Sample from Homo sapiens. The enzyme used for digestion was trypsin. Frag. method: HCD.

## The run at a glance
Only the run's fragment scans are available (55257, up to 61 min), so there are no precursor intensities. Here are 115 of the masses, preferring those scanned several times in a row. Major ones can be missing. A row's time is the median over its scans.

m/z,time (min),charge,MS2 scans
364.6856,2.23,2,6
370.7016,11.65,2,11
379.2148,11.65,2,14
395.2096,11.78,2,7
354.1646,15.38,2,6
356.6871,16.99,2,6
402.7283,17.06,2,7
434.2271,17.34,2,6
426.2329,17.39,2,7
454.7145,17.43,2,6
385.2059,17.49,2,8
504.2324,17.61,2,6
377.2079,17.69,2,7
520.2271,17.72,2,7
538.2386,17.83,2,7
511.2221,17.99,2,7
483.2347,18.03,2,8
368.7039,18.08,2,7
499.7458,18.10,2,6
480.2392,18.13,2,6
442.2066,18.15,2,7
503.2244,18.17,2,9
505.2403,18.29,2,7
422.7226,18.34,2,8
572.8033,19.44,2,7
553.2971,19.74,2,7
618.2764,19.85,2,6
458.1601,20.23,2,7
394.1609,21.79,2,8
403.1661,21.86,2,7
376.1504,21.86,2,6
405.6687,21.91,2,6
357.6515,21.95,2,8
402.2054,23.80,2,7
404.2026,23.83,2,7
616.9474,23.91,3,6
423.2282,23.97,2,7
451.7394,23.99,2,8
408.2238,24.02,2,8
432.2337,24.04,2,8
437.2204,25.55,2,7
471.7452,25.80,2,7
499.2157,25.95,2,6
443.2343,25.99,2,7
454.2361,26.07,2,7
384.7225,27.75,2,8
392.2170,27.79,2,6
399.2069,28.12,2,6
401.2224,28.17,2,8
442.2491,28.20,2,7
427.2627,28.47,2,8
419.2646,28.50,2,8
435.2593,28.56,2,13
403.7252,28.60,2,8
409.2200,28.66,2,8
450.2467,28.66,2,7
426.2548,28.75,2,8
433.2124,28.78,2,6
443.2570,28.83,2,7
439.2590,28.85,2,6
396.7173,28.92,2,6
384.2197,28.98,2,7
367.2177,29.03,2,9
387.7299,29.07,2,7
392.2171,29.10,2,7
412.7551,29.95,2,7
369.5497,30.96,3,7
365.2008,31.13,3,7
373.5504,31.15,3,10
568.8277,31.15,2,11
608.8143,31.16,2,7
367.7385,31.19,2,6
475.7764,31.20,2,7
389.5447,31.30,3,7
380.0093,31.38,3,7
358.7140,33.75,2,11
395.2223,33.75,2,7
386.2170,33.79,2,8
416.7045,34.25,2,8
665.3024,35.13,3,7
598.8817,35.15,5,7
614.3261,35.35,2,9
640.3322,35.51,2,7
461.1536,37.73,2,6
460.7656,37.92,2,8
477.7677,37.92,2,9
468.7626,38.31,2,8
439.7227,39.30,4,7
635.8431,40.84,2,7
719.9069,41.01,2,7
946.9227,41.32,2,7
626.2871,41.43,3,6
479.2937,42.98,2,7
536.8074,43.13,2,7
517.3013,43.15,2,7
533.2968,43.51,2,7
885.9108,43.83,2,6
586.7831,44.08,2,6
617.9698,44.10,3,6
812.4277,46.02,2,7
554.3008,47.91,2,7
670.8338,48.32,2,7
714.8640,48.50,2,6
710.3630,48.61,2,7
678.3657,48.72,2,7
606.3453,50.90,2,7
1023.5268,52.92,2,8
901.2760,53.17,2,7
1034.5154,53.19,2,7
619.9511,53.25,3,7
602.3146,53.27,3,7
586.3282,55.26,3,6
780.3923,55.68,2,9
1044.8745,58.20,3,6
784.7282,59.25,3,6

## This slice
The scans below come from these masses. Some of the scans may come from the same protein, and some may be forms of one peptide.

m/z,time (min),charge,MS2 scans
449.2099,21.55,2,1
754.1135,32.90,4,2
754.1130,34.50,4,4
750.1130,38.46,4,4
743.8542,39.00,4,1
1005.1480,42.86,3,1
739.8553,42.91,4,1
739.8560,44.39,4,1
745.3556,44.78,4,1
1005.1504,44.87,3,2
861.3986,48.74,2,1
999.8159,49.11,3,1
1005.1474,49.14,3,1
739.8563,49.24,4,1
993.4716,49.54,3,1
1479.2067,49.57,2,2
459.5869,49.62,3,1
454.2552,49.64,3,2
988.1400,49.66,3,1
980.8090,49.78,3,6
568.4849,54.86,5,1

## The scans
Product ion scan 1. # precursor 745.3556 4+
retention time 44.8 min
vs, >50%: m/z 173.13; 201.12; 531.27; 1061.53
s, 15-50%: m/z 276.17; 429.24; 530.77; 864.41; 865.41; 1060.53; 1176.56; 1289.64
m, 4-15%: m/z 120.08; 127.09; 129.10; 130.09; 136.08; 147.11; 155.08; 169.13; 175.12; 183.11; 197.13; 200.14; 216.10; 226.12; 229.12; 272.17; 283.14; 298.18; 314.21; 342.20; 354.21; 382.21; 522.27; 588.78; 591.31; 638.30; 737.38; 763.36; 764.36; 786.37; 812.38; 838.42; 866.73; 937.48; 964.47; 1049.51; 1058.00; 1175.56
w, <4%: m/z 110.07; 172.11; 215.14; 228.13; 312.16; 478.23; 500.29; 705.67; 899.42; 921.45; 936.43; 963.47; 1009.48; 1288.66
Fragment assignments: 147.11 y1 +K; 638.30 y5; 838.42 y7 +SI; 1009.48 y17²⁺; 1058.00 y18²⁺ +P; 705.67 y18³⁺; 899.42 y23³⁺; 155.08 b2 +GP; 283.14 b3 +Q; 382.21 b4 +V; 129.10 y1-H2O; 130.09 y1-NH3; 812.38 y14-H2O²⁺; 127.09 a2; 354.21 a4; 136.08 Y immonium
Top hit: GPQVYTM[Oxidation]APPKEEMTQSQVSITC[Carbamidomethyl]MVK with a sodium ion in place of a proton (+21.982 Da) (unlocalised)
Confidence: about even
Competing matches: none

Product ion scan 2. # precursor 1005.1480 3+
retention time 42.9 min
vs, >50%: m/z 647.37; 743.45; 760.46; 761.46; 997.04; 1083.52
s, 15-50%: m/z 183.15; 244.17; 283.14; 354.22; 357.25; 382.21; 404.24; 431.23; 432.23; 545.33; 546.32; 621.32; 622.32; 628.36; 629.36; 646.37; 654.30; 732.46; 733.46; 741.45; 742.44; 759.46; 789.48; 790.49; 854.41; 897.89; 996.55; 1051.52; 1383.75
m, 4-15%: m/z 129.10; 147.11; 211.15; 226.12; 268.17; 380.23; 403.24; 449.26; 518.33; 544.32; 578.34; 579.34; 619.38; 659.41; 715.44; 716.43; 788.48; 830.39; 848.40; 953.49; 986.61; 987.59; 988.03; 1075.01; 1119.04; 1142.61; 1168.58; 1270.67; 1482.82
Fragment assignments: 147.11 y1 +K; 654.30 y5; 854.41 y7 +SI; 953.49 y8 +V; 1168.58 y10 +SQ; 1083.52 y18²⁺; 1119.04 y19²⁺ +A; 283.14 b3 +GPQ; 382.21 b4 +V; 848.40 b8; 129.10 y1-H2O; 1051.52 y18-CH4SO²⁺; 1075.01 y18-NH3²⁺; 830.39 b8-H2O; 354.22 a4
Top hit: GPQVYTMAPPK[Carbamidomethyl]EEMTQSQVSITC[Carbamidomethyl]M[Oxidation]VK
Confidence: less likely
Competing matches: GPQVYTMAPPKEEM[Carbamidomethyl]TQSQVSITC[Carbamidomethyl]M[Oxidation]VK, less likely

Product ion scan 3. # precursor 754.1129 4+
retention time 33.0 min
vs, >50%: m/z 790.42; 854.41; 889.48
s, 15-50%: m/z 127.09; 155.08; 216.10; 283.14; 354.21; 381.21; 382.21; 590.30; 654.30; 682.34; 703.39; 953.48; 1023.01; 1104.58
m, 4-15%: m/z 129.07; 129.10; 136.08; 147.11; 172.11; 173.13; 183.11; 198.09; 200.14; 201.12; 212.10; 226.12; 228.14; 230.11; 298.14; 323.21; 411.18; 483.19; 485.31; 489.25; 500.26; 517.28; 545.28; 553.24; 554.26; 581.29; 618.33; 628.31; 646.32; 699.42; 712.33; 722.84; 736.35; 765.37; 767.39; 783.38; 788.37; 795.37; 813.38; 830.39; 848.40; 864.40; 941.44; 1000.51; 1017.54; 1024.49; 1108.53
Fragment assignments: 147.11 y1 +K; 654.30 y5; 767.39 y6 +I; 854.41 y7 +S; 953.48 y8 +V; 155.08 b2 +GP; 283.14 b3 +Q; 382.21 b4 +V; 545.28 b5 +Y; 646.32 b6 +T; 848.40 b8 +MA; 129.10 y1-H2O; 489.25 y4-CH4SO; 590.30 y5-CH4SO; 703.39 y6-CH4SO; 790.42 y7-CH4SO; 889.48 y8-CH4SO; 1017.54 y9-CH4SO; 1104.58 y10-CH4SO; 628.31 b6-H2O; 830.39 b8-H2O; 1024.49 b10-H2O; 127.09 a2; 354.21 a4; 517.28 a5; 136.08 Y immonium
Top hit: GPQVYTMAPPK[Carbamidomethyl]EEMTQSQVSITC[Carbamidomethyl]M[Oxidation]VK
Confidence: less likely
Competing matches: GPQVYTMAPPKEEM[Carbamidomethyl]TQSQVSITC[Carbamidomethyl]M[Oxidation]VK, less likely

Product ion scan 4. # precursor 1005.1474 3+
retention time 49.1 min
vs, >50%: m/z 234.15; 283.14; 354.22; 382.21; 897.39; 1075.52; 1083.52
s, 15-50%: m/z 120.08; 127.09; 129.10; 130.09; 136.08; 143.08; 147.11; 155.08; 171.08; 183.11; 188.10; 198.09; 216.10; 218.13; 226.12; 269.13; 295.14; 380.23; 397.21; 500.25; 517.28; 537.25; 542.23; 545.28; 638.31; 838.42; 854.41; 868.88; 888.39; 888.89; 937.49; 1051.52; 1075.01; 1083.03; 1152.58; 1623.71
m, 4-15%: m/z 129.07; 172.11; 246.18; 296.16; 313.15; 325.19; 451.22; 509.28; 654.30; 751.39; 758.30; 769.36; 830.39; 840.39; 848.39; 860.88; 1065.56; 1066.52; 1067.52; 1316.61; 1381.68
Fragment assignments: 147.11 y1 +K; 246.18 y2 +V; 537.25 y4 +C[Carbamidomethyl]M; 638.31 y5 +T; 751.39 y6 +I; 838.42 y7 +S; 937.49 y8 +V; 1065.56 y9 +Q; 1152.58 y10 +S; 1381.68 y12 +TQ; 1083.52 y18²⁺; 1316.61 y22²⁺; 155.08 b2 +GP; 283.14 b3 +Q; 382.21 b4 +V; 545.28 b5 +Y; 848.39 b8 +TMA; 129.10 y1-H2O; 130.09 y1-NH3; 1051.52 y18-CH4SO²⁺; 1075.01 y18-NH3²⁺; 830.39 b8-H2O; 127.09 a2; 354.22 a4; 517.28 a5; 188.10 int(QS-CO); 198.09 int(QS-H2O); 216.10 int(QS); 226.12 int(PQ); 325.19 int(PQV); 380.23 int(PPK[Carbamidomethyl]); 136.08 Y immonium
Top hit: GPQVYTMAPPK[Carbamidomethyl]EEM[Oxidation]TQSQVSITC[Carbamidomethyl]MVK
Confidence: about even
Competing matches: GPQVYTMAP[Oxidation]PK[Carbamidomethyl]EEMTQSQVSITC[Carbamidomethyl]MVK, less likely; GPQVYTMAPP[Oxidation]K[Carbamidomethyl]EEMTQSQVSITC[Carbamidomethyl]MVK, less likely

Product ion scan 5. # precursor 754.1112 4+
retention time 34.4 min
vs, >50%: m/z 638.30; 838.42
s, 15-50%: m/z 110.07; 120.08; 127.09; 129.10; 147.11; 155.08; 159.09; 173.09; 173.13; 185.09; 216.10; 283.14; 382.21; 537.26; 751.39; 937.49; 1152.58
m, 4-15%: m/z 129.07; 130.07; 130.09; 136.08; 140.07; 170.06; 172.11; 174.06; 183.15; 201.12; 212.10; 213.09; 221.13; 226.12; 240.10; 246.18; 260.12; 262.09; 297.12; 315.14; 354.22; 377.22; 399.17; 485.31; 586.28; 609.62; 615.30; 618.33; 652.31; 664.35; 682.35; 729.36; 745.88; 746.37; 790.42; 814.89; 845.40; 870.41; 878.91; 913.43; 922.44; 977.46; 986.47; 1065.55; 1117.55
Fragment assignments: 147.11 y1 +K; 246.18 y2 +V; 377.22 y3 +M; 537.26 y4 +C[Carbamidomethyl]; 638.30 y5 +T; 751.39 y6 +I; 838.42 y7 +S; 937.49 y8 +V; 1065.55 y9 +Q; 1152.58 y10 +S; 986.47 y16²⁺; 746.37 y19³⁺ +APP; 155.08 b2 +GP; 283.14 b3 +Q; 382.21 b4 +V; 129.10 y1-H2O; 130.09 y1-NH3; 682.35 y12-H2O²⁺; 977.46 y16-H2O²⁺; 127.09 a2; 354.22 a4; 173.13 int(SI-CO); 201.12 int(SI); 216.10 int(QS); 226.12 int(PQ); 262.09 int(TC[Carbamidomethyl]); 136.08 Y immonium
Top hit: GPQVYTMAPPK[Carbamidomethyl]EEM[Oxidation]TQSQVSITC[Carbamidomethyl]MVK
Confidence: about even
Competing matches: GPQVYTM[Oxidation]APPK[Carbamidomethyl]EEMTQSQVSITC[Carbamidomethyl]MVK, less likely; GPQVYTMAPPKE[Carbamidomethyl]EM[Oxidation]TQSQVSITC[Carbamidomethyl]MVK, less likely; GPQVYTMAPPKEE[Carbamidomethyl]M[Oxidation]TQSQVSITC[Carbamidomethyl]MVK, less likely

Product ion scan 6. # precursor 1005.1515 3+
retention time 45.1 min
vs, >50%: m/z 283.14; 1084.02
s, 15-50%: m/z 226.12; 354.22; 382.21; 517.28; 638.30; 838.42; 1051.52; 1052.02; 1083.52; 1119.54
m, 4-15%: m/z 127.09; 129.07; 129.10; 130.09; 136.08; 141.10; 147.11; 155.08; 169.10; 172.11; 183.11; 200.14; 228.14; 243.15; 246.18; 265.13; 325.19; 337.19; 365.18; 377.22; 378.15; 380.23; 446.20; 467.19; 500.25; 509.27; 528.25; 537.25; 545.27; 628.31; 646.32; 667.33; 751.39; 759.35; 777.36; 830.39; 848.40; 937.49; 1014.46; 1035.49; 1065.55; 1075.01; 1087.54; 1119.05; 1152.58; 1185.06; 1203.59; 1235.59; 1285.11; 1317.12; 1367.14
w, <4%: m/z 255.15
Fragment assignments: 147.11 y1 +K; 246.18 y2 +V; 377.22 y3 +M; 537.25 y4 +C[Carbamidomethyl]; 638.30 y5 +T; 751.39 y6 +I; 838.42 y7 +S; 937.49 y8 +V; 1065.55 y9 +Q; 1152.58 y10 +S; 1083.52 y18²⁺; 155.08 b2 +GP; 283.14 b3 +Q; 382.21 b4 +V; 545.27 b5 +Y; 646.32 b6 +T; 777.36 b7 +M; 848.40 b8 +A; 129.10 y1-H2O; 130.09 y1-NH3; 1051.52 y18-CH4SO²⁺; 1075.01 y18-NH3²⁺; 265.13 b3-H2O; 365.18 b4-NH3; 528.25 b5-NH3; 628.31 b6-H2O; 759.35 b7-H2O; 830.39 b8-H2O; 127.09 a2; 255.15 a3; 354.22 a4; 517.28 a5; 141.10 int(AP-CO); 169.10 int(AP); 200.14 int(QV-CO); 226.12 int(PQ); 228.14 int(QV); 325.19 int(PQV); 380.23 int(PPK[Carbamidomethyl]); 509.27 int(PPK[Carbamidomethyl]E); 136.08 Y immonium; 1052.02 y18-CH4SO²⁺ iso1
Top hit: GPQVYTMAPPK[Carbamidomethyl]EEM[Oxidation]TQSQVSITC[Carbamidomethyl]MVK
Confidence: about even
Competing matches: GPQVYTMAPPKE[Carbamidomethyl]EM[Oxidation]TQSQVSITC[Carbamidomethyl]MVK, less likely; GPQVYTMAPPKEE[Carbamidomethyl]M[Oxidation]TQSQVSITC[Carbamidomethyl]MVK, less likely

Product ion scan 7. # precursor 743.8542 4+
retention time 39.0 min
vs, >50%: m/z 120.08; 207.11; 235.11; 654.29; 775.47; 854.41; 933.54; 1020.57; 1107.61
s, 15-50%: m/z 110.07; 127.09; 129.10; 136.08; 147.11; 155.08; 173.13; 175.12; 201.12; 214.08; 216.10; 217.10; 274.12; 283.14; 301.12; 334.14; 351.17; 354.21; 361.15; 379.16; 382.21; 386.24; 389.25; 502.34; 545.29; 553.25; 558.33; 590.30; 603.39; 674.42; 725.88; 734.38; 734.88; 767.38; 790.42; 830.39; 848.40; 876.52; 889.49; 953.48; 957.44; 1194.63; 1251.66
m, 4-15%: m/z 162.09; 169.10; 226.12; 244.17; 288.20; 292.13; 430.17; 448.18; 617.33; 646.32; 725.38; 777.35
Fragment assignments: 147.11 y1 +K; 553.25 y4 +C[Carbamidomethyl]M[Oxidation]V; 654.29 y5 +T; 767.38 y6 +I; 854.41 y7 +S; 953.48 y8 +V; 155.08 b2 +GP; 283.14 b3 +Q; 382.21 b4 +V; 646.32 b6 +YT; 777.35 b7 +M; 848.40 b8 +A; 129.10 y1-H2O; 590.30 y5-CH4SO; 790.42 y7-CH4SO; 957.44 y16-NH3²⁺; 830.39 b8-H2O; 127.09 a2; 354.21 a4; 136.08 Y immonium
Top hit: GPQVYTMAPPKEEM[Oxidation]TQSQVSITC[Carbamidomethyl]M[Oxidation]VK
Confidence: highly likely
Competing matches: none

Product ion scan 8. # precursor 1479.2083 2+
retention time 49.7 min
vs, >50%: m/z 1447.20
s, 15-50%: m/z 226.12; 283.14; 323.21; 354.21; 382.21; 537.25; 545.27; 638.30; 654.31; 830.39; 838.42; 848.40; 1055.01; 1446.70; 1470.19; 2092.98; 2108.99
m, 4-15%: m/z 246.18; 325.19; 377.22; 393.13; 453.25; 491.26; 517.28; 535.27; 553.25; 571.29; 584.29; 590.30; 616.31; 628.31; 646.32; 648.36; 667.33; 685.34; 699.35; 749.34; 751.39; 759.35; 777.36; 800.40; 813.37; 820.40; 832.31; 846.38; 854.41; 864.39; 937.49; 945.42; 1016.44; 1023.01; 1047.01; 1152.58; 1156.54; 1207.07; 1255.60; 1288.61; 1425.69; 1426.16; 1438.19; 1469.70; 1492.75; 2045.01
Fragment assignments: 246.18 y2 +VK; 377.22 y3 +M; 537.25 y4 +C[Carbamidomethyl]; 638.30 y5 +T; 751.39 y6 +I; 838.42 y7 +S; 937.49 y8 +V; 1152.58 y10 +SQ; 1055.01 y18²⁺; 283.14 b3 +GPQ; 382.21 b4 +V; 545.27 b5 +Y; 646.32 b6 +T; 777.36 b7 +M; 848.40 b8 +A; 820.40 y7-H2O; 2045.01 y18-CH4SO; 1023.01 y18-CH4SO²⁺; 628.31 b6-H2O; 759.35 b7-H2O; 830.39 b8-H2O; 354.21 a4; 517.28 a5; 1446.70 parent-CH4SO²⁺; 1469.70 parent-H2O²⁺; 1470.19 parent-NH3²⁺; 226.12 int(PQ); 323.21 int(PPK); 325.19 int(PQV); 393.13 int(TC[Carbamidomethyl]M); 1447.20 parent-CH4SO²⁺ iso1
Top hit: GPQVYTMAPPKEEM[Oxidation]TQSQVSITC[Carbamidomethyl]MVK via the M+1 peak
Confidence: highly likely
Competing matches: GPQVYTMAP[Oxidation]PKEEMTQSQVSITC[Carbamidomethyl]MVK via the M+1 peak, less likely; GPQVYTMAPP[Oxidation]KEEMTQSQVSITC[Carbamidomethyl]MVK via the M+1 peak, less likely

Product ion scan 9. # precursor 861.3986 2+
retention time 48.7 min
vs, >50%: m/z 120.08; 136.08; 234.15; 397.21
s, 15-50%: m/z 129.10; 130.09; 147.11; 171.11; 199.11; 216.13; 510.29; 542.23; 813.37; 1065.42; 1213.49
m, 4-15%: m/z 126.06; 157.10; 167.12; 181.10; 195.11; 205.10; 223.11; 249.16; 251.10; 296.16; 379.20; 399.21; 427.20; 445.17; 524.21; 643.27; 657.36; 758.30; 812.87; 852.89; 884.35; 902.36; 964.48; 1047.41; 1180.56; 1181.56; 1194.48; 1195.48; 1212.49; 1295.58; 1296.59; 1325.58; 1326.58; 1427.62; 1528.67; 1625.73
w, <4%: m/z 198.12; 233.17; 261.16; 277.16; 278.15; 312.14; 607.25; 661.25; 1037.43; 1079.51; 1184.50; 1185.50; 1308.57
Fragment assignments: 147.11 y1 +K; 234.15 y2 +S; 397.21 y3 +Y; 510.29 y4 +L; 657.36 y5 +F; 964.48 y8 +GSY; 1079.51 y9 +D; 1180.56 y10 +T; 1295.58 y11 +D; 812.87 y14²⁺ +PTM; 195.11 b2 +PP; 296.16 b3 +T; 427.20 b4 +M; 542.23 b5 +D; 643.27 b6 +T; 758.30 b7 +D; 902.36 b9 +GS; 1065.42 b10 +Y; 1212.49 b11 +F; 1325.58 b12 +L; 129.10 y1-H2O; 130.09 y1-NH3; 216.13 y2-H2O; 379.20 y3-H2O; 278.15 b3-H2O; 884.35 b9-H2O; 1047.41 b10-H2O; 1194.48 b11-H2O; 167.12 a2; 399.21 a4; 1037.43 a10; 1184.50 a11; 171.11 int(PT-CO); 181.10 int(PT-H2O); 199.11 int(PT); 223.11 int(SY-CO); 233.17 int(FL-CO); 249.16 int(LY-CO); 251.10 int(SY); 261.16 int(FL); 277.16 int(LY); 445.17 int(PTMD); 661.25 int(PTMDTD); 120.08 F immonium; 136.08 Y immonium; 1181.56 y10 iso1; 1185.50 a11 iso1; 1195.48 b11-H2O iso1; 1213.49 b11 iso1; 1296.59 y11 iso1
Top hit: PPTMDTDGSYFLYSK
Confidence: almost certain
Competing matches: none

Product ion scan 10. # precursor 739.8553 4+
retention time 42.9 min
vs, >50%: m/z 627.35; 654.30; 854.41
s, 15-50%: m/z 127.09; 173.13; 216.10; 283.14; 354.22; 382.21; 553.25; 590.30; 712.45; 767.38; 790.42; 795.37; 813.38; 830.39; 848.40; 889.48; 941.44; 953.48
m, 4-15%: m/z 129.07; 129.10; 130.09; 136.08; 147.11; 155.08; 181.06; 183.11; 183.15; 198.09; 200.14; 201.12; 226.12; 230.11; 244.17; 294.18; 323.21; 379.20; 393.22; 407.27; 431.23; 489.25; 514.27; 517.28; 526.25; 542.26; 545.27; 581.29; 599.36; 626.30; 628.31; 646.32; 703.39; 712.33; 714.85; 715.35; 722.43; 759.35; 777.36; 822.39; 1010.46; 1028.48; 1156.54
Against scan 7, the neutral mass is about 16.00 Da lighter. Recurring here: that scan's b7, b8, y1, y4, y5, y6, y7 and y8.
Fragment assignments: 147.11 y1 +K; 393.22 y3 +M[Oxidation]V; 553.25 y4 +C[Carbamidomethyl]; 654.30 y5 +T; 767.38 y6 +I; 854.41 y7 +S; 953.48 y8 +V; 155.08 b2 +GP; 283.14 b3 +Q; 382.21 b4 +V; 545.27 b5 +Y; 646.32 b6 +T; 777.36 b7 +M; 848.40 b8 +A; 714.85 b13²⁺; 129.10 y1-H2O; 130.09 y1-NH3; 489.25 y4-CH4SO; 590.30 y5-CH4SO; 703.39 y6-CH4SO; 790.42 y7-CH4SO; 889.48 y8-CH4SO; 628.31 b6-H2O; 759.35 b7-H2O; 830.39 b8-H2O; 127.09 a2; 354.22 a4; 517.28 a5; 173.13 int(SI-CO); 183.11 int(SI-H2O); 198.09 int(QS-H2O); 201.12 int(SI); 216.10 int(QS); 226.12 int(PQ); 230.11 int(TQ); 323.21 int(PPK); 581.29 int(PPKEE); 712.33 int(PPKEEM); 136.08 Y immonium; 715.35 b13²⁺ iso1
Top hit: GPQVYTMAPPKEEMTQSQVSITC[Carbamidomethyl]M[Oxidation]VK
Confidence: almost certain
Competing matches: none

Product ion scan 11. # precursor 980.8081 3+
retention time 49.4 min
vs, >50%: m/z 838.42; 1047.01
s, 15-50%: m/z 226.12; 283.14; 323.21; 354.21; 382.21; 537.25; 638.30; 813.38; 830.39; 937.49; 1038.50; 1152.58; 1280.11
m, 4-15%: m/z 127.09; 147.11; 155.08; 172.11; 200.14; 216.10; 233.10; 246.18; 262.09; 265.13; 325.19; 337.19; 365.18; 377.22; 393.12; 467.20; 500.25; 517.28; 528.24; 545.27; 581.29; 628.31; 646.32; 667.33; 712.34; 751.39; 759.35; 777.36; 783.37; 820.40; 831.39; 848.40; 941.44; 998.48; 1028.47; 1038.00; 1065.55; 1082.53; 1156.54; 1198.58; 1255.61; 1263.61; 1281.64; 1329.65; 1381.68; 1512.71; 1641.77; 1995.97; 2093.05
Relative to scan 10, the neutral mass is about 15.99 Da lighter. Recurring here: scan 10's b2, b3, b4, b5, b6, b7, b8 and y1. Moved by the same mass: scan 10's y3 to 377.22, y4 to 537.25, y5 to 638.30, y6 to 751.39, y7 to 838.42.
Fragment assignments: 147.11 y1 +K; 246.18 y2 +V; 377.22 y3 +M; 537.25 y4 +C[Carbamidomethyl]; 638.30 y5 +T; 751.39 y6 +I; 838.42 y7 +S; 937.49 y8 +V; 1065.55 y9 +Q; 1152.58 y10 +S; 1381.68 y12 +TQ; 1641.77 y14 +EM; 1995.97 y17 +PKE; 998.48 y17²⁺; 1047.01 y18²⁺ +P; 1082.53 y19²⁺ +A; 1198.58 y21²⁺ +TM; 1280.11 y22²⁺ +Y; 1329.65 y23²⁺ +V; 155.08 b2 +GP; 283.14 b3 +Q; 382.21 b4 +V; 545.27 b5 +Y; 646.32 b6 +T; 777.36 b7 +M; 848.40 b8 +A; 1263.61 y11-NH3; 941.44 y16-NH3²⁺; 1038.00 y18-H2O²⁺; 1038.50 y18-NH3²⁺; 265.13 b3-H2O; 365.18 b4-NH3; 528.24 b5-NH3; 628.31 b6-H2O; 759.35 b7-H2O; 830.39 b8-H2O; 1281.64 b12-H2O; 127.09 a2; 354.21 a4; 517.28 a5; 216.10 int(QS); 226.12 int(PQ); 233.10 int(TM); 262.09 int(TC[Carbamidomethyl]); 323.21 int(PPK); 325.19 int(PQV); 393.12 int(TC[Carbamidomethyl]M); 467.20 int(YTMA); 581.29 int(PPKEE); 712.34 int(PPKEEM)
Top hit: GPQVYTMAPPKEEMTQSQVSITC[Carbamidomethyl]MVK
Confidence: almost certain
Competing matches: none

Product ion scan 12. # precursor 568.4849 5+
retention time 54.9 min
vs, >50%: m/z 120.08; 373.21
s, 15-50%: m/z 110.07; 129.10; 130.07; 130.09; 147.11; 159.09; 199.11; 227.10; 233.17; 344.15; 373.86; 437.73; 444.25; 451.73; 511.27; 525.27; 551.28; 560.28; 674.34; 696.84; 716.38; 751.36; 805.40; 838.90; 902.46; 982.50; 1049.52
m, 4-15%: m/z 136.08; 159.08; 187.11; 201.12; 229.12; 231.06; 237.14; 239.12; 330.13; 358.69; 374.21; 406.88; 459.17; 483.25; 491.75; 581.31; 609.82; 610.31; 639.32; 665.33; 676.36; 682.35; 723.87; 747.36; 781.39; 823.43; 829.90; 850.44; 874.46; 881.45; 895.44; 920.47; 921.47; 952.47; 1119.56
Fragment assignments: 147.11 y1 +K; 373.21 y3 +PE; 187.11 y3²⁺; 444.25 y4 +A; 682.35 y6 +TH; 881.45 y8 +AQ; 982.50 y9 +T; 491.75 y9²⁺; 1119.56 y10 +H; 560.28 y10²⁺; 373.86 y10³⁺; 609.82 y11²⁺ +V; 406.88 y11³⁺; 674.34 y12²⁺ +E; 723.87 y13²⁺ +V; 781.39 y14²⁺ +D; 838.90 y15²⁺ +D; 895.44 y16²⁺ +I; 227.10 b2 +PE; 716.38 b6; 358.69 b6²⁺; 902.46 b7 +W; 451.73 b7²⁺; 1049.52 b8 +F; 525.27 b8²⁺; 639.32 b10²⁺ +ID; 696.84 b11²⁺ +D; 129.10 y1-H2O; 130.09 y1-NH3; 665.33 y6-NH3; 551.28 y10-H2O²⁺; 829.90 y15-H2O²⁺; 199.11 a2; 874.46 a7; 201.12 int(EV-CO); 229.12 int(EV); 231.06 int(DD); 237.14 int(VH); 239.12 int(HT); 330.13 int(DDV); 344.15 int(IDD); 459.17 int(DDVE); 110.07 H immonium; 120.08 F immonium; 159.09 W immonium
Top hit: PEVRFSWFIDDVEVHTAQTHAPEK
Confidence: almost certain
Competing matches: none

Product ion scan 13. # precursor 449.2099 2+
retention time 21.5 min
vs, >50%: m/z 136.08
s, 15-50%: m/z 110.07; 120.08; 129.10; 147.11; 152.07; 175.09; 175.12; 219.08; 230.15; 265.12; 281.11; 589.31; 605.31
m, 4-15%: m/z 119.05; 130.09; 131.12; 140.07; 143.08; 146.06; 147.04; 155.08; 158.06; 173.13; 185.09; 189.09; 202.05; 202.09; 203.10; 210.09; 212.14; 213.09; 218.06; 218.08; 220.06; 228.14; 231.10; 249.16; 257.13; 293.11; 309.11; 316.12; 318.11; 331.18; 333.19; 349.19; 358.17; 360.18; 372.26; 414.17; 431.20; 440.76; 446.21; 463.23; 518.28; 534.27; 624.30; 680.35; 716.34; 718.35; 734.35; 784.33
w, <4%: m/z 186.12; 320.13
Fragment assignments: 147.11 y1 +K; 349.19 y2 +W[Oxidation]; 463.23 y3 +N; 534.27 y4 +A; 605.31 y5 +A; 734.35 y6 +E; 293.11 b2 +YE; 129.10 y1-H2O; 130.09 y1-NH3; 331.18 y2-H2O; 446.21 y3-NH3; 716.34 y6-H2O; 265.12 a2; 257.13 int(AAN); 136.08 Y immonium
Top hit: YEAANW[Oxidation]K
Confidence: more likely than not
Competing matches: none

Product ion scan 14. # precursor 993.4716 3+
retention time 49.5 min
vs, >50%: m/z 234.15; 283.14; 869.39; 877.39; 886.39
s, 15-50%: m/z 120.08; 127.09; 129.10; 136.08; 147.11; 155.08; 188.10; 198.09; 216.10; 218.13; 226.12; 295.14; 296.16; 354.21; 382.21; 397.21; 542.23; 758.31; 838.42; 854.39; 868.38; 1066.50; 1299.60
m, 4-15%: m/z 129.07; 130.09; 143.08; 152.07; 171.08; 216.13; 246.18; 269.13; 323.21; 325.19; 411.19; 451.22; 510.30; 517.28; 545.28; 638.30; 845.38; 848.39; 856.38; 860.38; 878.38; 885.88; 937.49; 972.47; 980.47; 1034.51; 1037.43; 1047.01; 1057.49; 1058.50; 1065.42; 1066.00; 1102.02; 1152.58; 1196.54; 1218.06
Fragment assignments: 147.11 y1 +K; 246.18 y2 +V; 269.13 y4²⁺ +C[Carbamidomethyl]M; 638.30 y5 +T; 838.42 y7 +SI; 937.49 y8 +V; 1152.58 y10 +SQ; 1066.00 y18²⁺; 155.08 b2 +GP; 283.14 b3 +Q; 382.21 b4 +V; 545.28 b5 +Y; 848.39 b8 +TMA; 129.10 y1-H2O; 130.09 y1-NH3; 1057.49 y18-NH3²⁺; 127.09 a2; 354.21 a4; 517.28 a5; 323.21 int(PPK); 325.19 int(PQV); 136.08 Y immonium
Top hit: GPQVYTMAPPKEEM[Oxidation]TQSQVSITC[Carbamidomethyl]MVK and a sodium ion in place of a proton (+21.982 Da), position not fixed by the fragments
Confidence: less likely
Competing matches: none

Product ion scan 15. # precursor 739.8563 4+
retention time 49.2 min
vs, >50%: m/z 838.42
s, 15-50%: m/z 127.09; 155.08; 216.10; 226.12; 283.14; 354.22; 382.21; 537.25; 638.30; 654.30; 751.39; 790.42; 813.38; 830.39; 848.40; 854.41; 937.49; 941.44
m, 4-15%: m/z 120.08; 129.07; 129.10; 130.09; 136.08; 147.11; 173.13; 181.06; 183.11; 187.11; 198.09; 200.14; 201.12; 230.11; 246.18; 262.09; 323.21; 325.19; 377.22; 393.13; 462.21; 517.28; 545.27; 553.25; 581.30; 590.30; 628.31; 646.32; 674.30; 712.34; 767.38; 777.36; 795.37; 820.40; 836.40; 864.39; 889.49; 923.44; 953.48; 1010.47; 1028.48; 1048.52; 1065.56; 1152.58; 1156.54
The same precursor as scan 10, but 6 min later. A modification may sit on another residue here, which would move the fragments between the two sites. The peaks in common include that scan's b2, b3, b4, b5, b6, b7, b8 and y1.
Fragment assignments: 147.11 y1 +K; 246.18 y2 +V; 377.22 y3 +M; 537.25 y4 +C[Carbamidomethyl]; 638.30 y5 +T; 751.39 y6 +I; 838.42 y7 +S; 937.49 y8 +V; 1065.56 y9 +Q; 1152.58 y10 +S; 155.08 b2 +GP; 283.14 b3 +Q; 382.21 b4 +V; 545.27 b5 +Y; 646.32 b6 +T; 777.36 b7 +M; 848.40 b8 +A; 1010.47 b18²⁺; 129.10 y1-H2O; 130.09 y1-NH3; 820.40 y7-H2O; 1048.52 y9-NH3; 628.31 b6-H2O; 830.39 b8-H2O; 127.09 a2; 354.22 a4; 517.28 a5; 173.13 int(SI-CO); 183.11 int(SI-H2O); 187.11 int(VS); 198.09 int(QS-H2O); 201.12 int(SI); 216.10 int(QS); 226.12 int(PQ); 230.11 int(TQ); 262.09 int(TC[Carbamidomethyl]); 323.21 int(PPK); 325.19 int(PQV); 393.13 int(TC[Carbamidomethyl]M); 581.30 int(PPKEE); 136.08 Y immonium
Top hit: GPQVYTMAPPKEEM[Oxidation]TQSQVSITC[Carbamidomethyl]MVK
Confidence: almost certain
Competing matches: none

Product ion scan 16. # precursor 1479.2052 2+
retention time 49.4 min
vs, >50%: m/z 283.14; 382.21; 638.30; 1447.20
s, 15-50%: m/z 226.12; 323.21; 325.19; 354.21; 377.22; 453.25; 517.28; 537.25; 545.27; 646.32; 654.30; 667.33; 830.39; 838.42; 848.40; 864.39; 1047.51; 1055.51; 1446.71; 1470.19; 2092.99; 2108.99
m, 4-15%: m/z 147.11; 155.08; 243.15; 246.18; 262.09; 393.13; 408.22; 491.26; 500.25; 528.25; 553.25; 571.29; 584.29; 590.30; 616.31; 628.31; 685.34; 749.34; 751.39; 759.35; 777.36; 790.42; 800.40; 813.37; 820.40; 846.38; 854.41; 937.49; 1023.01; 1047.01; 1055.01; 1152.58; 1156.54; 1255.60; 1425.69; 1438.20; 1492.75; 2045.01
Fragment assignments: 147.11 y1 +K; 246.18 y2 +V; 377.22 y3 +M; 537.25 y4 +C[Carbamidomethyl]; 638.30 y5 +T; 751.39 y6 +I; 838.42 y7 +S; 937.49 y8 +V; 1152.58 y10 +SQ; 2108.99 y18; 1055.01 y18²⁺; 155.08 b2 +GP; 283.14 b3 +Q; 382.21 b4 +V; 545.27 b5 +Y; 646.32 b6 +T; 777.36 b7 +M; 848.40 b8 +A; 820.40 y7-H2O; 2045.01 y18-CH4SO; 1023.01 y18-CH4SO²⁺; 528.25 b5-NH3; 628.31 b6-H2O; 759.35 b7-H2O; 830.39 b8-H2O; 354.21 a4; 517.28 a5; 1446.71 parent-CH4SO²⁺; 1470.19 parent-NH3²⁺; 226.12 int(PQ); 262.09 int(TC[Carbamidomethyl]); 323.21 int(PPK); 325.19 int(PQV); 393.13 int(TC[Carbamidomethyl]M); 1055.51 y18²⁺ iso1; 1447.20 parent-CH4SO²⁺ iso1
Top hit: GPQVYTMAPPKEEM[Oxidation]TQSQVSITC[Carbamidomethyl]MVK via the M+1 peak
Confidence: highly likely
Competing matches: none

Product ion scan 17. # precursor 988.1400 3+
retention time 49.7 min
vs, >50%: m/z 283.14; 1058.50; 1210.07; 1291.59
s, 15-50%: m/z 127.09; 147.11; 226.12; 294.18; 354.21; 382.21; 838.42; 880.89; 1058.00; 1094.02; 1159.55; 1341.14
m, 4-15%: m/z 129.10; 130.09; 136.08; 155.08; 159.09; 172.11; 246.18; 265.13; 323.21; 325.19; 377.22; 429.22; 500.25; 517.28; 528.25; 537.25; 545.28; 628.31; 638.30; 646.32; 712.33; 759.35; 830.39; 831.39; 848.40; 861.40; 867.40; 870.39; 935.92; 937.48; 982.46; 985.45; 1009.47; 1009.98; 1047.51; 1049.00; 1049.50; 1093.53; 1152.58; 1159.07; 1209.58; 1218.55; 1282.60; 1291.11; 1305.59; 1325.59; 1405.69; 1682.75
Compared with scan 11, the neutral mass is about 22.00 Da heavier. The peaks in common include that scan's y1, y2, y3, y4, y5, y7, y8 and y10. Moved by the same mass, divided by the ion's charge: that scan's y17²⁺ to 1009.47, y18²⁺ to 1058.00, y19²⁺ to 1093.53, y22²⁺ to 1291.11.
Fragment assignments: 147.11 y1 +K; 246.18 y2 +V; 377.22 y3 +M; 537.25 y4 +C[Carbamidomethyl]; 638.30 y5 +T; 838.42 y7 +SI; 937.48 y8 +V; 1152.58 y10 +SQ; 1009.47 y17²⁺; 1058.00 y18²⁺ +P; 1093.53 y19²⁺ +A; 1291.11 y22²⁺ +YTM; 155.08 b2 +GP; 283.14 b3 +Q; 382.21 b4 +V; 545.28 b5 +Y; 646.32 b6 +T; 848.40 b8 +MA; 1682.75 b15; 129.10 y1-H2O; 130.09 y1-NH3; 1049.00 y18-H2O²⁺; 265.13 b3-H2O; 528.25 b5-NH3; 628.31 b6-H2O; 759.35 b7-H2O; 830.39 b8-H2O; 127.09 a2; 354.21 a4; 517.28 a5; 982.46 parent-NH3³⁺; 226.12 int(PQ); 323.21 int(PPK); 325.19 int(PQV); 136.08 Y immonium; 1049.50 y18-H2O²⁺ iso1; 1058.50 y18²⁺ iso1
Top hit: GPQVYTMAPPKEEMTQSQVSITC[Carbamidomethyl]MVK and a sodium ion in place of a proton (+21.982 Da), position not fixed by the fragments
Confidence: highly likely
Competing matches: none

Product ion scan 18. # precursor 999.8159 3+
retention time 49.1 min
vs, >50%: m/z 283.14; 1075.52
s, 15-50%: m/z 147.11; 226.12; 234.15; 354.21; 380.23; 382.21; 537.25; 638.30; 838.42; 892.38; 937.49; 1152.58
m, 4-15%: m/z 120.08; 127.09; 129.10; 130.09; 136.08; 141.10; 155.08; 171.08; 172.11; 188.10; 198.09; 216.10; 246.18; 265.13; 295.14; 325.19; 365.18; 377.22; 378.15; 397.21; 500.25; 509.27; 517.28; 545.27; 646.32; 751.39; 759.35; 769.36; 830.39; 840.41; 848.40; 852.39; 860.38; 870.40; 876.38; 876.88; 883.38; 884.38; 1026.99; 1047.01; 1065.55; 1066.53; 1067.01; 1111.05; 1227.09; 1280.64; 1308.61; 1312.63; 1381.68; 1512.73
Against scan 11, the neutral mass is about 57.02 Da heavier. Recurring here: scan 11's y4, y5, y6, y7, y8, y9, y10 and y12. Moved by the same mass, divided by the ion's charge: scan 11's y17²⁺ to 1026.99, y18²⁺ to 1075.52, y19²⁺ to 1111.05, y21²⁺ to 1227.09, y22²⁺ to 1308.61.
Fragment assignments: 147.11 y1 +K; 246.18 y2 +V; 377.22 y3 +M; 537.25 y4 +C[Carbamidomethyl]; 638.30 y5 +T; 751.39 y6 +I; 838.42 y7 +S; 937.49 y8 +V; 1065.55 y9 +Q; 1152.58 y10 +S; 1280.64 y11 +Q; 1381.68 y12 +T; 1512.73 y13 +M; 1026.99 y17²⁺; 1075.52 y18²⁺ +P; 1111.05 y19²⁺ +A; 1227.09 y21²⁺ +TM; 1308.61 y22²⁺ +Y; 155.08 b2 +GP; 283.14 b3 +Q; 382.21 b4 +V; 545.27 b5 +Y; 646.32 b6 +T; 848.40 b8 +MA; 129.10 y1-H2O; 130.09 y1-NH3; 1067.01 y18-NH3²⁺; 265.13 b3-H2O; 365.18 b4-NH3; 759.35 b7-H2O; 830.39 b8-H2O; 127.09 a2; 354.21 a4; 517.28 a5; 188.10 int(QS-CO); 198.09 int(QS-H2O); 216.10 int(QS); 226.12 int(PQ); 325.19 int(PQV); 380.23 int(PPK[Carbamidomethyl]); 509.27 int(PPK[Carbamidomethyl]E); 769.36 int(PPK[Carbamidomethyl]EEM); 136.08 Y immonium
Top hit: GPQVYTMAPPK[Carbamidomethyl]EEMTQSQVSITC[Carbamidomethyl]MVK
Confidence: about even
Competing matches: GPQVYTMAPPKE[Carbamidomethyl]EMTQSQVSITC[Carbamidomethyl]MVK, less likely; GPQVYTMAPPKEE[Carbamidomethyl]MTQSQVSITC[Carbamidomethyl]MVK, less likely

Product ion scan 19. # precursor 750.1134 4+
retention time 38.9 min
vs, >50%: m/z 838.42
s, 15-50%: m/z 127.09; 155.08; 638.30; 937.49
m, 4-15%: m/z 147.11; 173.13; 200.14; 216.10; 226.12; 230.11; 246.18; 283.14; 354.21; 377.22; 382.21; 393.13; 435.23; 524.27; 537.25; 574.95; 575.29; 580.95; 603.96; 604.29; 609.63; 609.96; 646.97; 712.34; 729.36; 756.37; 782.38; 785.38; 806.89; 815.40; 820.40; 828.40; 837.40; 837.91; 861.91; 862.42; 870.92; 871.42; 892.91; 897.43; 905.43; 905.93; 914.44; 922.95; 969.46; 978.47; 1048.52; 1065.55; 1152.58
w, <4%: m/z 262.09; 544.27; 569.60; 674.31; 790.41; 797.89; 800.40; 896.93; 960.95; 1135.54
Fragment assignments: 147.11 y1 +K; 246.18 y2 +V; 377.22 y3 +M; 537.25 y4 +C[Carbamidomethyl]; 638.30 y5 +T; 838.42 y7 +SI; 937.49 y8 +V; 1065.55 y9 +Q; 1152.58 y10 +S; 785.38 y13²⁺ +M[Carbamidomethyl]TQ; 978.47 y16²⁺ +KEE; 155.08 b2 +GP; 283.14 b3 +Q; 382.21 b4 +V; 1048.52 y9-NH3; 524.27 y9-H2O²⁺; 1135.54 y10-NH3; 969.46 y16-H2O²⁺; 127.09 a2; 354.21 a4; 216.10 int(QS); 226.12 int(PQ); 230.11 int(TQ); 262.09 int(TC[Carbamidomethyl]); 393.13 int(TC[Carbamidomethyl]M)
Top hit: GPQVYTMAPPKEEM[Carbamidomethyl]TQSQVSITC[Carbamidomethyl]MVK
Confidence: less likely
Competing matches: GPQVYTMAPPK[Carbamidomethyl]EEMTQSQVSITC[Carbamidomethyl]MVK, less likely; GPQVYTM[Carbamidomethyl]APPKEEMTQSQVSITC[Carbamidomethyl]MVK, less likely

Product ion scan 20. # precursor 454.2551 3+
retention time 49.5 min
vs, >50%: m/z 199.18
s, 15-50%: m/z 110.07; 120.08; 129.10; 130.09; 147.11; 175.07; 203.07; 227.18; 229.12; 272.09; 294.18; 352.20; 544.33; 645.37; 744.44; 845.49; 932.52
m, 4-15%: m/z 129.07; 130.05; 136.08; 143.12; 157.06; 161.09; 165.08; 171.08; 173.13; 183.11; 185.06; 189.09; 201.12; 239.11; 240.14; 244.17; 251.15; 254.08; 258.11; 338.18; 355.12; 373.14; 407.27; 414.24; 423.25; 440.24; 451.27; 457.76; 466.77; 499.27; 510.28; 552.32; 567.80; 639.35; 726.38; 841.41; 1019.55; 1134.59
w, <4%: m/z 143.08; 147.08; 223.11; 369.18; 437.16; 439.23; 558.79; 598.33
Fragment assignments: 147.11 y1 +K; 294.18 y2 +F; 407.27 y3 +L; 544.33 y4 +H; 645.37 y5 +T; 744.44 y6 +V; 845.49 y7 +T; 423.25 y7²⁺; 932.52 y8 +S; 466.77 y8²⁺; 1019.55 y9 +S; 510.28 y9²⁺; 1134.59 y10 +D; 567.80 y10²⁺; 227.18 b2 +LL; 129.10 y1-H2O; 130.09 y1-NH3; 414.24 y7-H2O²⁺; 457.76 y8-H2O²⁺; 558.79 y10-H2O²⁺; 199.18 a2; 147.08 int(SS-CO); 157.06 int(SS-H2O); 161.09 int(ST-CO); 171.08 int(ST-H2O); 173.13 int(TV-CO); 175.07 int(SS); 183.11 int(TV-H2O); 185.06 int(DS-H2O); 189.09 int(ST); 201.12 int(TV); 203.07 int(DS); 229.12 int(LD); 239.11 int(TH); 251.15 int(HL); 338.18 int(VTH); 352.20 int(THL); 439.23 int(TVTH); 451.27 int(VTHL); 499.27 int(THLF); 110.07 H immonium; 120.08 F immonium
Top hit: LLDSSTVTHLFK
Confidence: almost certain
Competing matches: none

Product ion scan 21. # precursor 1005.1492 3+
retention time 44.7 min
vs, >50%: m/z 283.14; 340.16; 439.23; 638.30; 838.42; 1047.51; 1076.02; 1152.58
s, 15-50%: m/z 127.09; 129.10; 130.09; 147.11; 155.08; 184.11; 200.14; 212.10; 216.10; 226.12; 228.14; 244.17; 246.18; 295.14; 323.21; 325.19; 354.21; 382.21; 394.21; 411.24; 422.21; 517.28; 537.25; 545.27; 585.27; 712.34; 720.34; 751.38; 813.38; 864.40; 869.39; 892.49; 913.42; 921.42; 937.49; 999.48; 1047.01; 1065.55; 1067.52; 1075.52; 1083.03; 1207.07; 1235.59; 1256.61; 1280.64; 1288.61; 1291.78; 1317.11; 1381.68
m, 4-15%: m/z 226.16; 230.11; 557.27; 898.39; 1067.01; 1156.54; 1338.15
Fragment assignments: 147.11 y1 +K; 246.18 y2 +V; 537.25 y4 +C[Carbamidomethyl]M; 638.30 y5 +T; 751.38 y6 +I; 838.42 y7 +S; 937.49 y8 +V; 1065.55 y9 +Q; 1152.58 y10 +S; 1280.64 y11 +Q; 1381.68 y12 +T; 1047.01 y18²⁺; 212.10 b2 +[Carbamidomethyl]-GP; 340.16 b3 +Q; 439.23 b4 +V; 921.42 b8; 129.10 y1-H2O; 130.09 y1-NH3; 422.21 b4-NH3; 585.27 b5-NH3; 184.11 a2; 411.24 a4; 999.48 parent-NH3³⁺; 200.14 int(QV-CO); 216.10 int(QS); 226.12 int(PQ); 226.16 int(PK); 228.14 int(QV); 230.11 int(TQ); 323.21 int(PPK); 325.19 int(PQV); 712.34 int(PPKEEM)
Top hit: [Carbamidomethyl]-GPQVYTM[Oxidation]APPKEEMTQSQVSITC[Carbamidomethyl]MVK
Confidence: less likely
Competing matches: GPQVYTM[Oxidation]APPK[Carbamidomethyl]EEMTQSQVSITC[Carbamidomethyl]MVK, less likely; GPQVYTM[Oxidation]APPKEEM[Carbamidomethyl]TQSQVSITC[Carbamidomethyl]MVK, less likely

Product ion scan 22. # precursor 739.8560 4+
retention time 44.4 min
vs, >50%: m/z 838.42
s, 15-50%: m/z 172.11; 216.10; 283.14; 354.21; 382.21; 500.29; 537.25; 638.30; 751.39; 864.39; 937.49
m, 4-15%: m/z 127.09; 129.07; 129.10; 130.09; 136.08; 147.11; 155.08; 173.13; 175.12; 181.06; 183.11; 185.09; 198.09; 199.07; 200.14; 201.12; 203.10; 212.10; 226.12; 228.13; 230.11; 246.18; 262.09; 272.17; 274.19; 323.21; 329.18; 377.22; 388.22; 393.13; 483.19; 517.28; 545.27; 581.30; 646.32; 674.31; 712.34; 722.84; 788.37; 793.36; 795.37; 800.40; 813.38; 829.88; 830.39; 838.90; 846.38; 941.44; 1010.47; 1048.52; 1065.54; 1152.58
The same precursor as scan 15, but 5 min earlier. A modification may sit on another residue here, which would move the fragments between the two sites. Recurring here: that scan's y3, y4, y5, y6, y7, y8, y9 and y10.
Fragment assignments: 147.11 y1 +K; 246.18 y2 +V; 377.22 y3 +M; 537.25 y4 +C[Carbamidomethyl]; 638.30 y5 +T; 751.39 y6 +I; 838.42 y7 +S; 937.49 y8 +V; 1065.54 y9 +Q; 1152.58 y10 +S; 155.08 b2 +GP; 283.14 b3 +Q; 382.21 b4 +V; 545.27 b5 +Y; 646.32 b6 +T; 793.36 b7 +M[Oxidation]; 864.39 b8 +A; 722.84 b13²⁺; 788.37 b14²⁺ +M; 838.90 b15²⁺ +T; 1010.47 b18²⁺ +QSQ; 129.10 y1-H2O; 130.09 y1-NH3; 1048.52 y9-NH3; 941.44 y16-NH3²⁺; 800.40 b8-CH4SO; 846.38 b8-H2O; 829.88 b15-H2O²⁺; 127.09 a2; 354.21 a4; 517.28 a5; 173.13 int(SI-CO); 183.11 int(SI-H2O); 198.09 int(QS-H2O); 200.14 int(QV-CO); 201.12 int(SI); 212.10 int(TQ-H2O); 216.10 int(QS); 226.12 int(PQ); 228.13 int(QV); 230.11 int(TQ); 262.09 int(TC[Carbamidomethyl]); 323.21 int(PPK); 393.13 int(TC[Carbamidomethyl]M); 483.19 int(YTM[Oxidation]A); 581.30 int(PPKEE); 712.34 int(PPKEEM); 136.08 Y immonium; 830.39 b15-H2O²⁺ iso1
Top hit: GPQVYTM[Oxidation]APPKEEMTQSQVSITC[Carbamidomethyl]MVK
Confidence: almost certain
Competing matches: none

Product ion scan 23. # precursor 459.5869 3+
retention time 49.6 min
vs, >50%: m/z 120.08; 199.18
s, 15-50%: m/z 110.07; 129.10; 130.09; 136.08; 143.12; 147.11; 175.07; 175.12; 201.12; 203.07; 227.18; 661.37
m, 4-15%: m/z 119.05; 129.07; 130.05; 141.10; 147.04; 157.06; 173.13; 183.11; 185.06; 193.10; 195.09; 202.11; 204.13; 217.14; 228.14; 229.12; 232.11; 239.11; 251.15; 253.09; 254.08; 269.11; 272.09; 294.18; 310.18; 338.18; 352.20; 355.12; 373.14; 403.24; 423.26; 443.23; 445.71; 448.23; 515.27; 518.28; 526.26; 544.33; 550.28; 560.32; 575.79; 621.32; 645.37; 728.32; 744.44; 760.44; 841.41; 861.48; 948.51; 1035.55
Fragment assignments: 147.11 y1 +K; 294.18 y2 +F; 204.13 y3²⁺ +L; 560.32 y4 +H[Oxidation]; 661.37 y5 +T; 760.44 y6 +V; 861.48 y7 +T; 948.51 y8 +S; 1035.55 y9 +S; 518.28 y9²⁺; 575.79 y10²⁺ +D; 227.18 b2 +LL; 129.10 y1-H2O; 130.09 y1-NH3; 199.18 a2; 157.06 int(SS-H2O); 173.13 int(TV-CO); 175.07 int(SS); 183.11 int(TV-H2O); 185.06 int(DS-H2O); 201.12 int(TV); 203.07 int(DS); 229.12 int(LD); 515.27 int(TH[Oxidation]LF); 110.07 H immonium; 120.08 F immonium
Top hit: LLDSSTVTH[Oxidation]LFK
Confidence: about even
Competing matches: none

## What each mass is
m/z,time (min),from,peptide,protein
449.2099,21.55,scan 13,YEAANW[Oxidation]K (uncertain),"PSMA6, if the peptide is right"
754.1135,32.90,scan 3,GPQVYTMAPPK[Carbamidomethyl]EEMTQSQVSITC[Carbamidomethyl]M[Oxidation]VK (only a guess),-
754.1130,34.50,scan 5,GPQVYTMAPPK[Carbamidomethyl]EEM[Oxidation]TQSQVSITC[Carbamidomethyl]MVK (only a guess),-
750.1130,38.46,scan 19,GPQVYTMAPPKEEM[Carbamidomethyl]TQSQVSITC[Carbamidomethyl]MVK (only a guess),-
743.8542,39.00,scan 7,GPQVYTMAPPKEEM[Oxidation]TQSQVSITC[Carbamidomethyl]M[Oxidation]VK,-
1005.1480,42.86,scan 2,GPQVYTMAPPK[Carbamidomethyl]EEMTQSQVSITC[Carbamidomethyl]M[Oxidation]VK (only a guess),-
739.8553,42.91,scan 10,GPQVYTMAPPKEEMTQSQVSITC[Carbamidomethyl]M[Oxidation]VK,-
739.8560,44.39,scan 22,GPQVYTM[Oxidation]APPKEEMTQSQVSITC[Carbamidomethyl]MVK,-
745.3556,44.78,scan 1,GPQVYTM[Oxidation]APPKEEMTQSQVSITC[Carbamidomethyl]MVK + a sodium ion in place of a proton (+21.982 Da) (site open) (only a guess),-
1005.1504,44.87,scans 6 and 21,GPQVYTMAPPK[Carbamidomethyl]EEM[Oxidation]TQSQVSITC[Carbamidomethyl]MVK (only a guess),-
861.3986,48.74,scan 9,PPTMDTDGSYFLYSK,-
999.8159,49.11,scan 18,GPQVYTMAPPK[Carbamidomethyl]EEMTQSQVSITC[Carbamidomethyl]MVK (uncertain),-
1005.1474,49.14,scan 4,GPQVYTMAPPK[Carbamidomethyl]EEM[Oxidation]TQSQVSITC[Carbamidomethyl]MVK (uncertain),-
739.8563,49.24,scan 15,GPQVYTMAPPKEEM[Oxidation]TQSQVSITC[Carbamidomethyl]MVK,-
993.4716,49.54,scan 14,"GPQVYTMAPPKEEM[Oxidation]TQSQVSITC[Carbamidomethyl]MVK, carrying a sodium ion in place of a proton (+21.982 Da) at an undetermined site (only a guess)",-
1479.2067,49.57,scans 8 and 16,GPQVYTMAPPKEEM[Oxidation]TQSQVSITC[Carbamidomethyl]MVK via the M+1 peak,-
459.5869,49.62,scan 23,LLDSSTVTH[Oxidation]LFK (only a guess),"PSMA6, if the peptide is right"
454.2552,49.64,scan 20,LLDSSTVTHLFK,PSMA6
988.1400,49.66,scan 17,"GPQVYTMAPPKEEMTQSQVSITC[Carbamidomethyl]MVK and a sodium ion in place of a proton (+21.982 Da), position not fixed by the fragments",-
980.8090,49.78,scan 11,GPQVYTMAPPKEEMTQSQVSITC[Carbamidomethyl]MVK,-
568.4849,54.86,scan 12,PEVRFSWFIDDVEVHTAQTHAPEK,-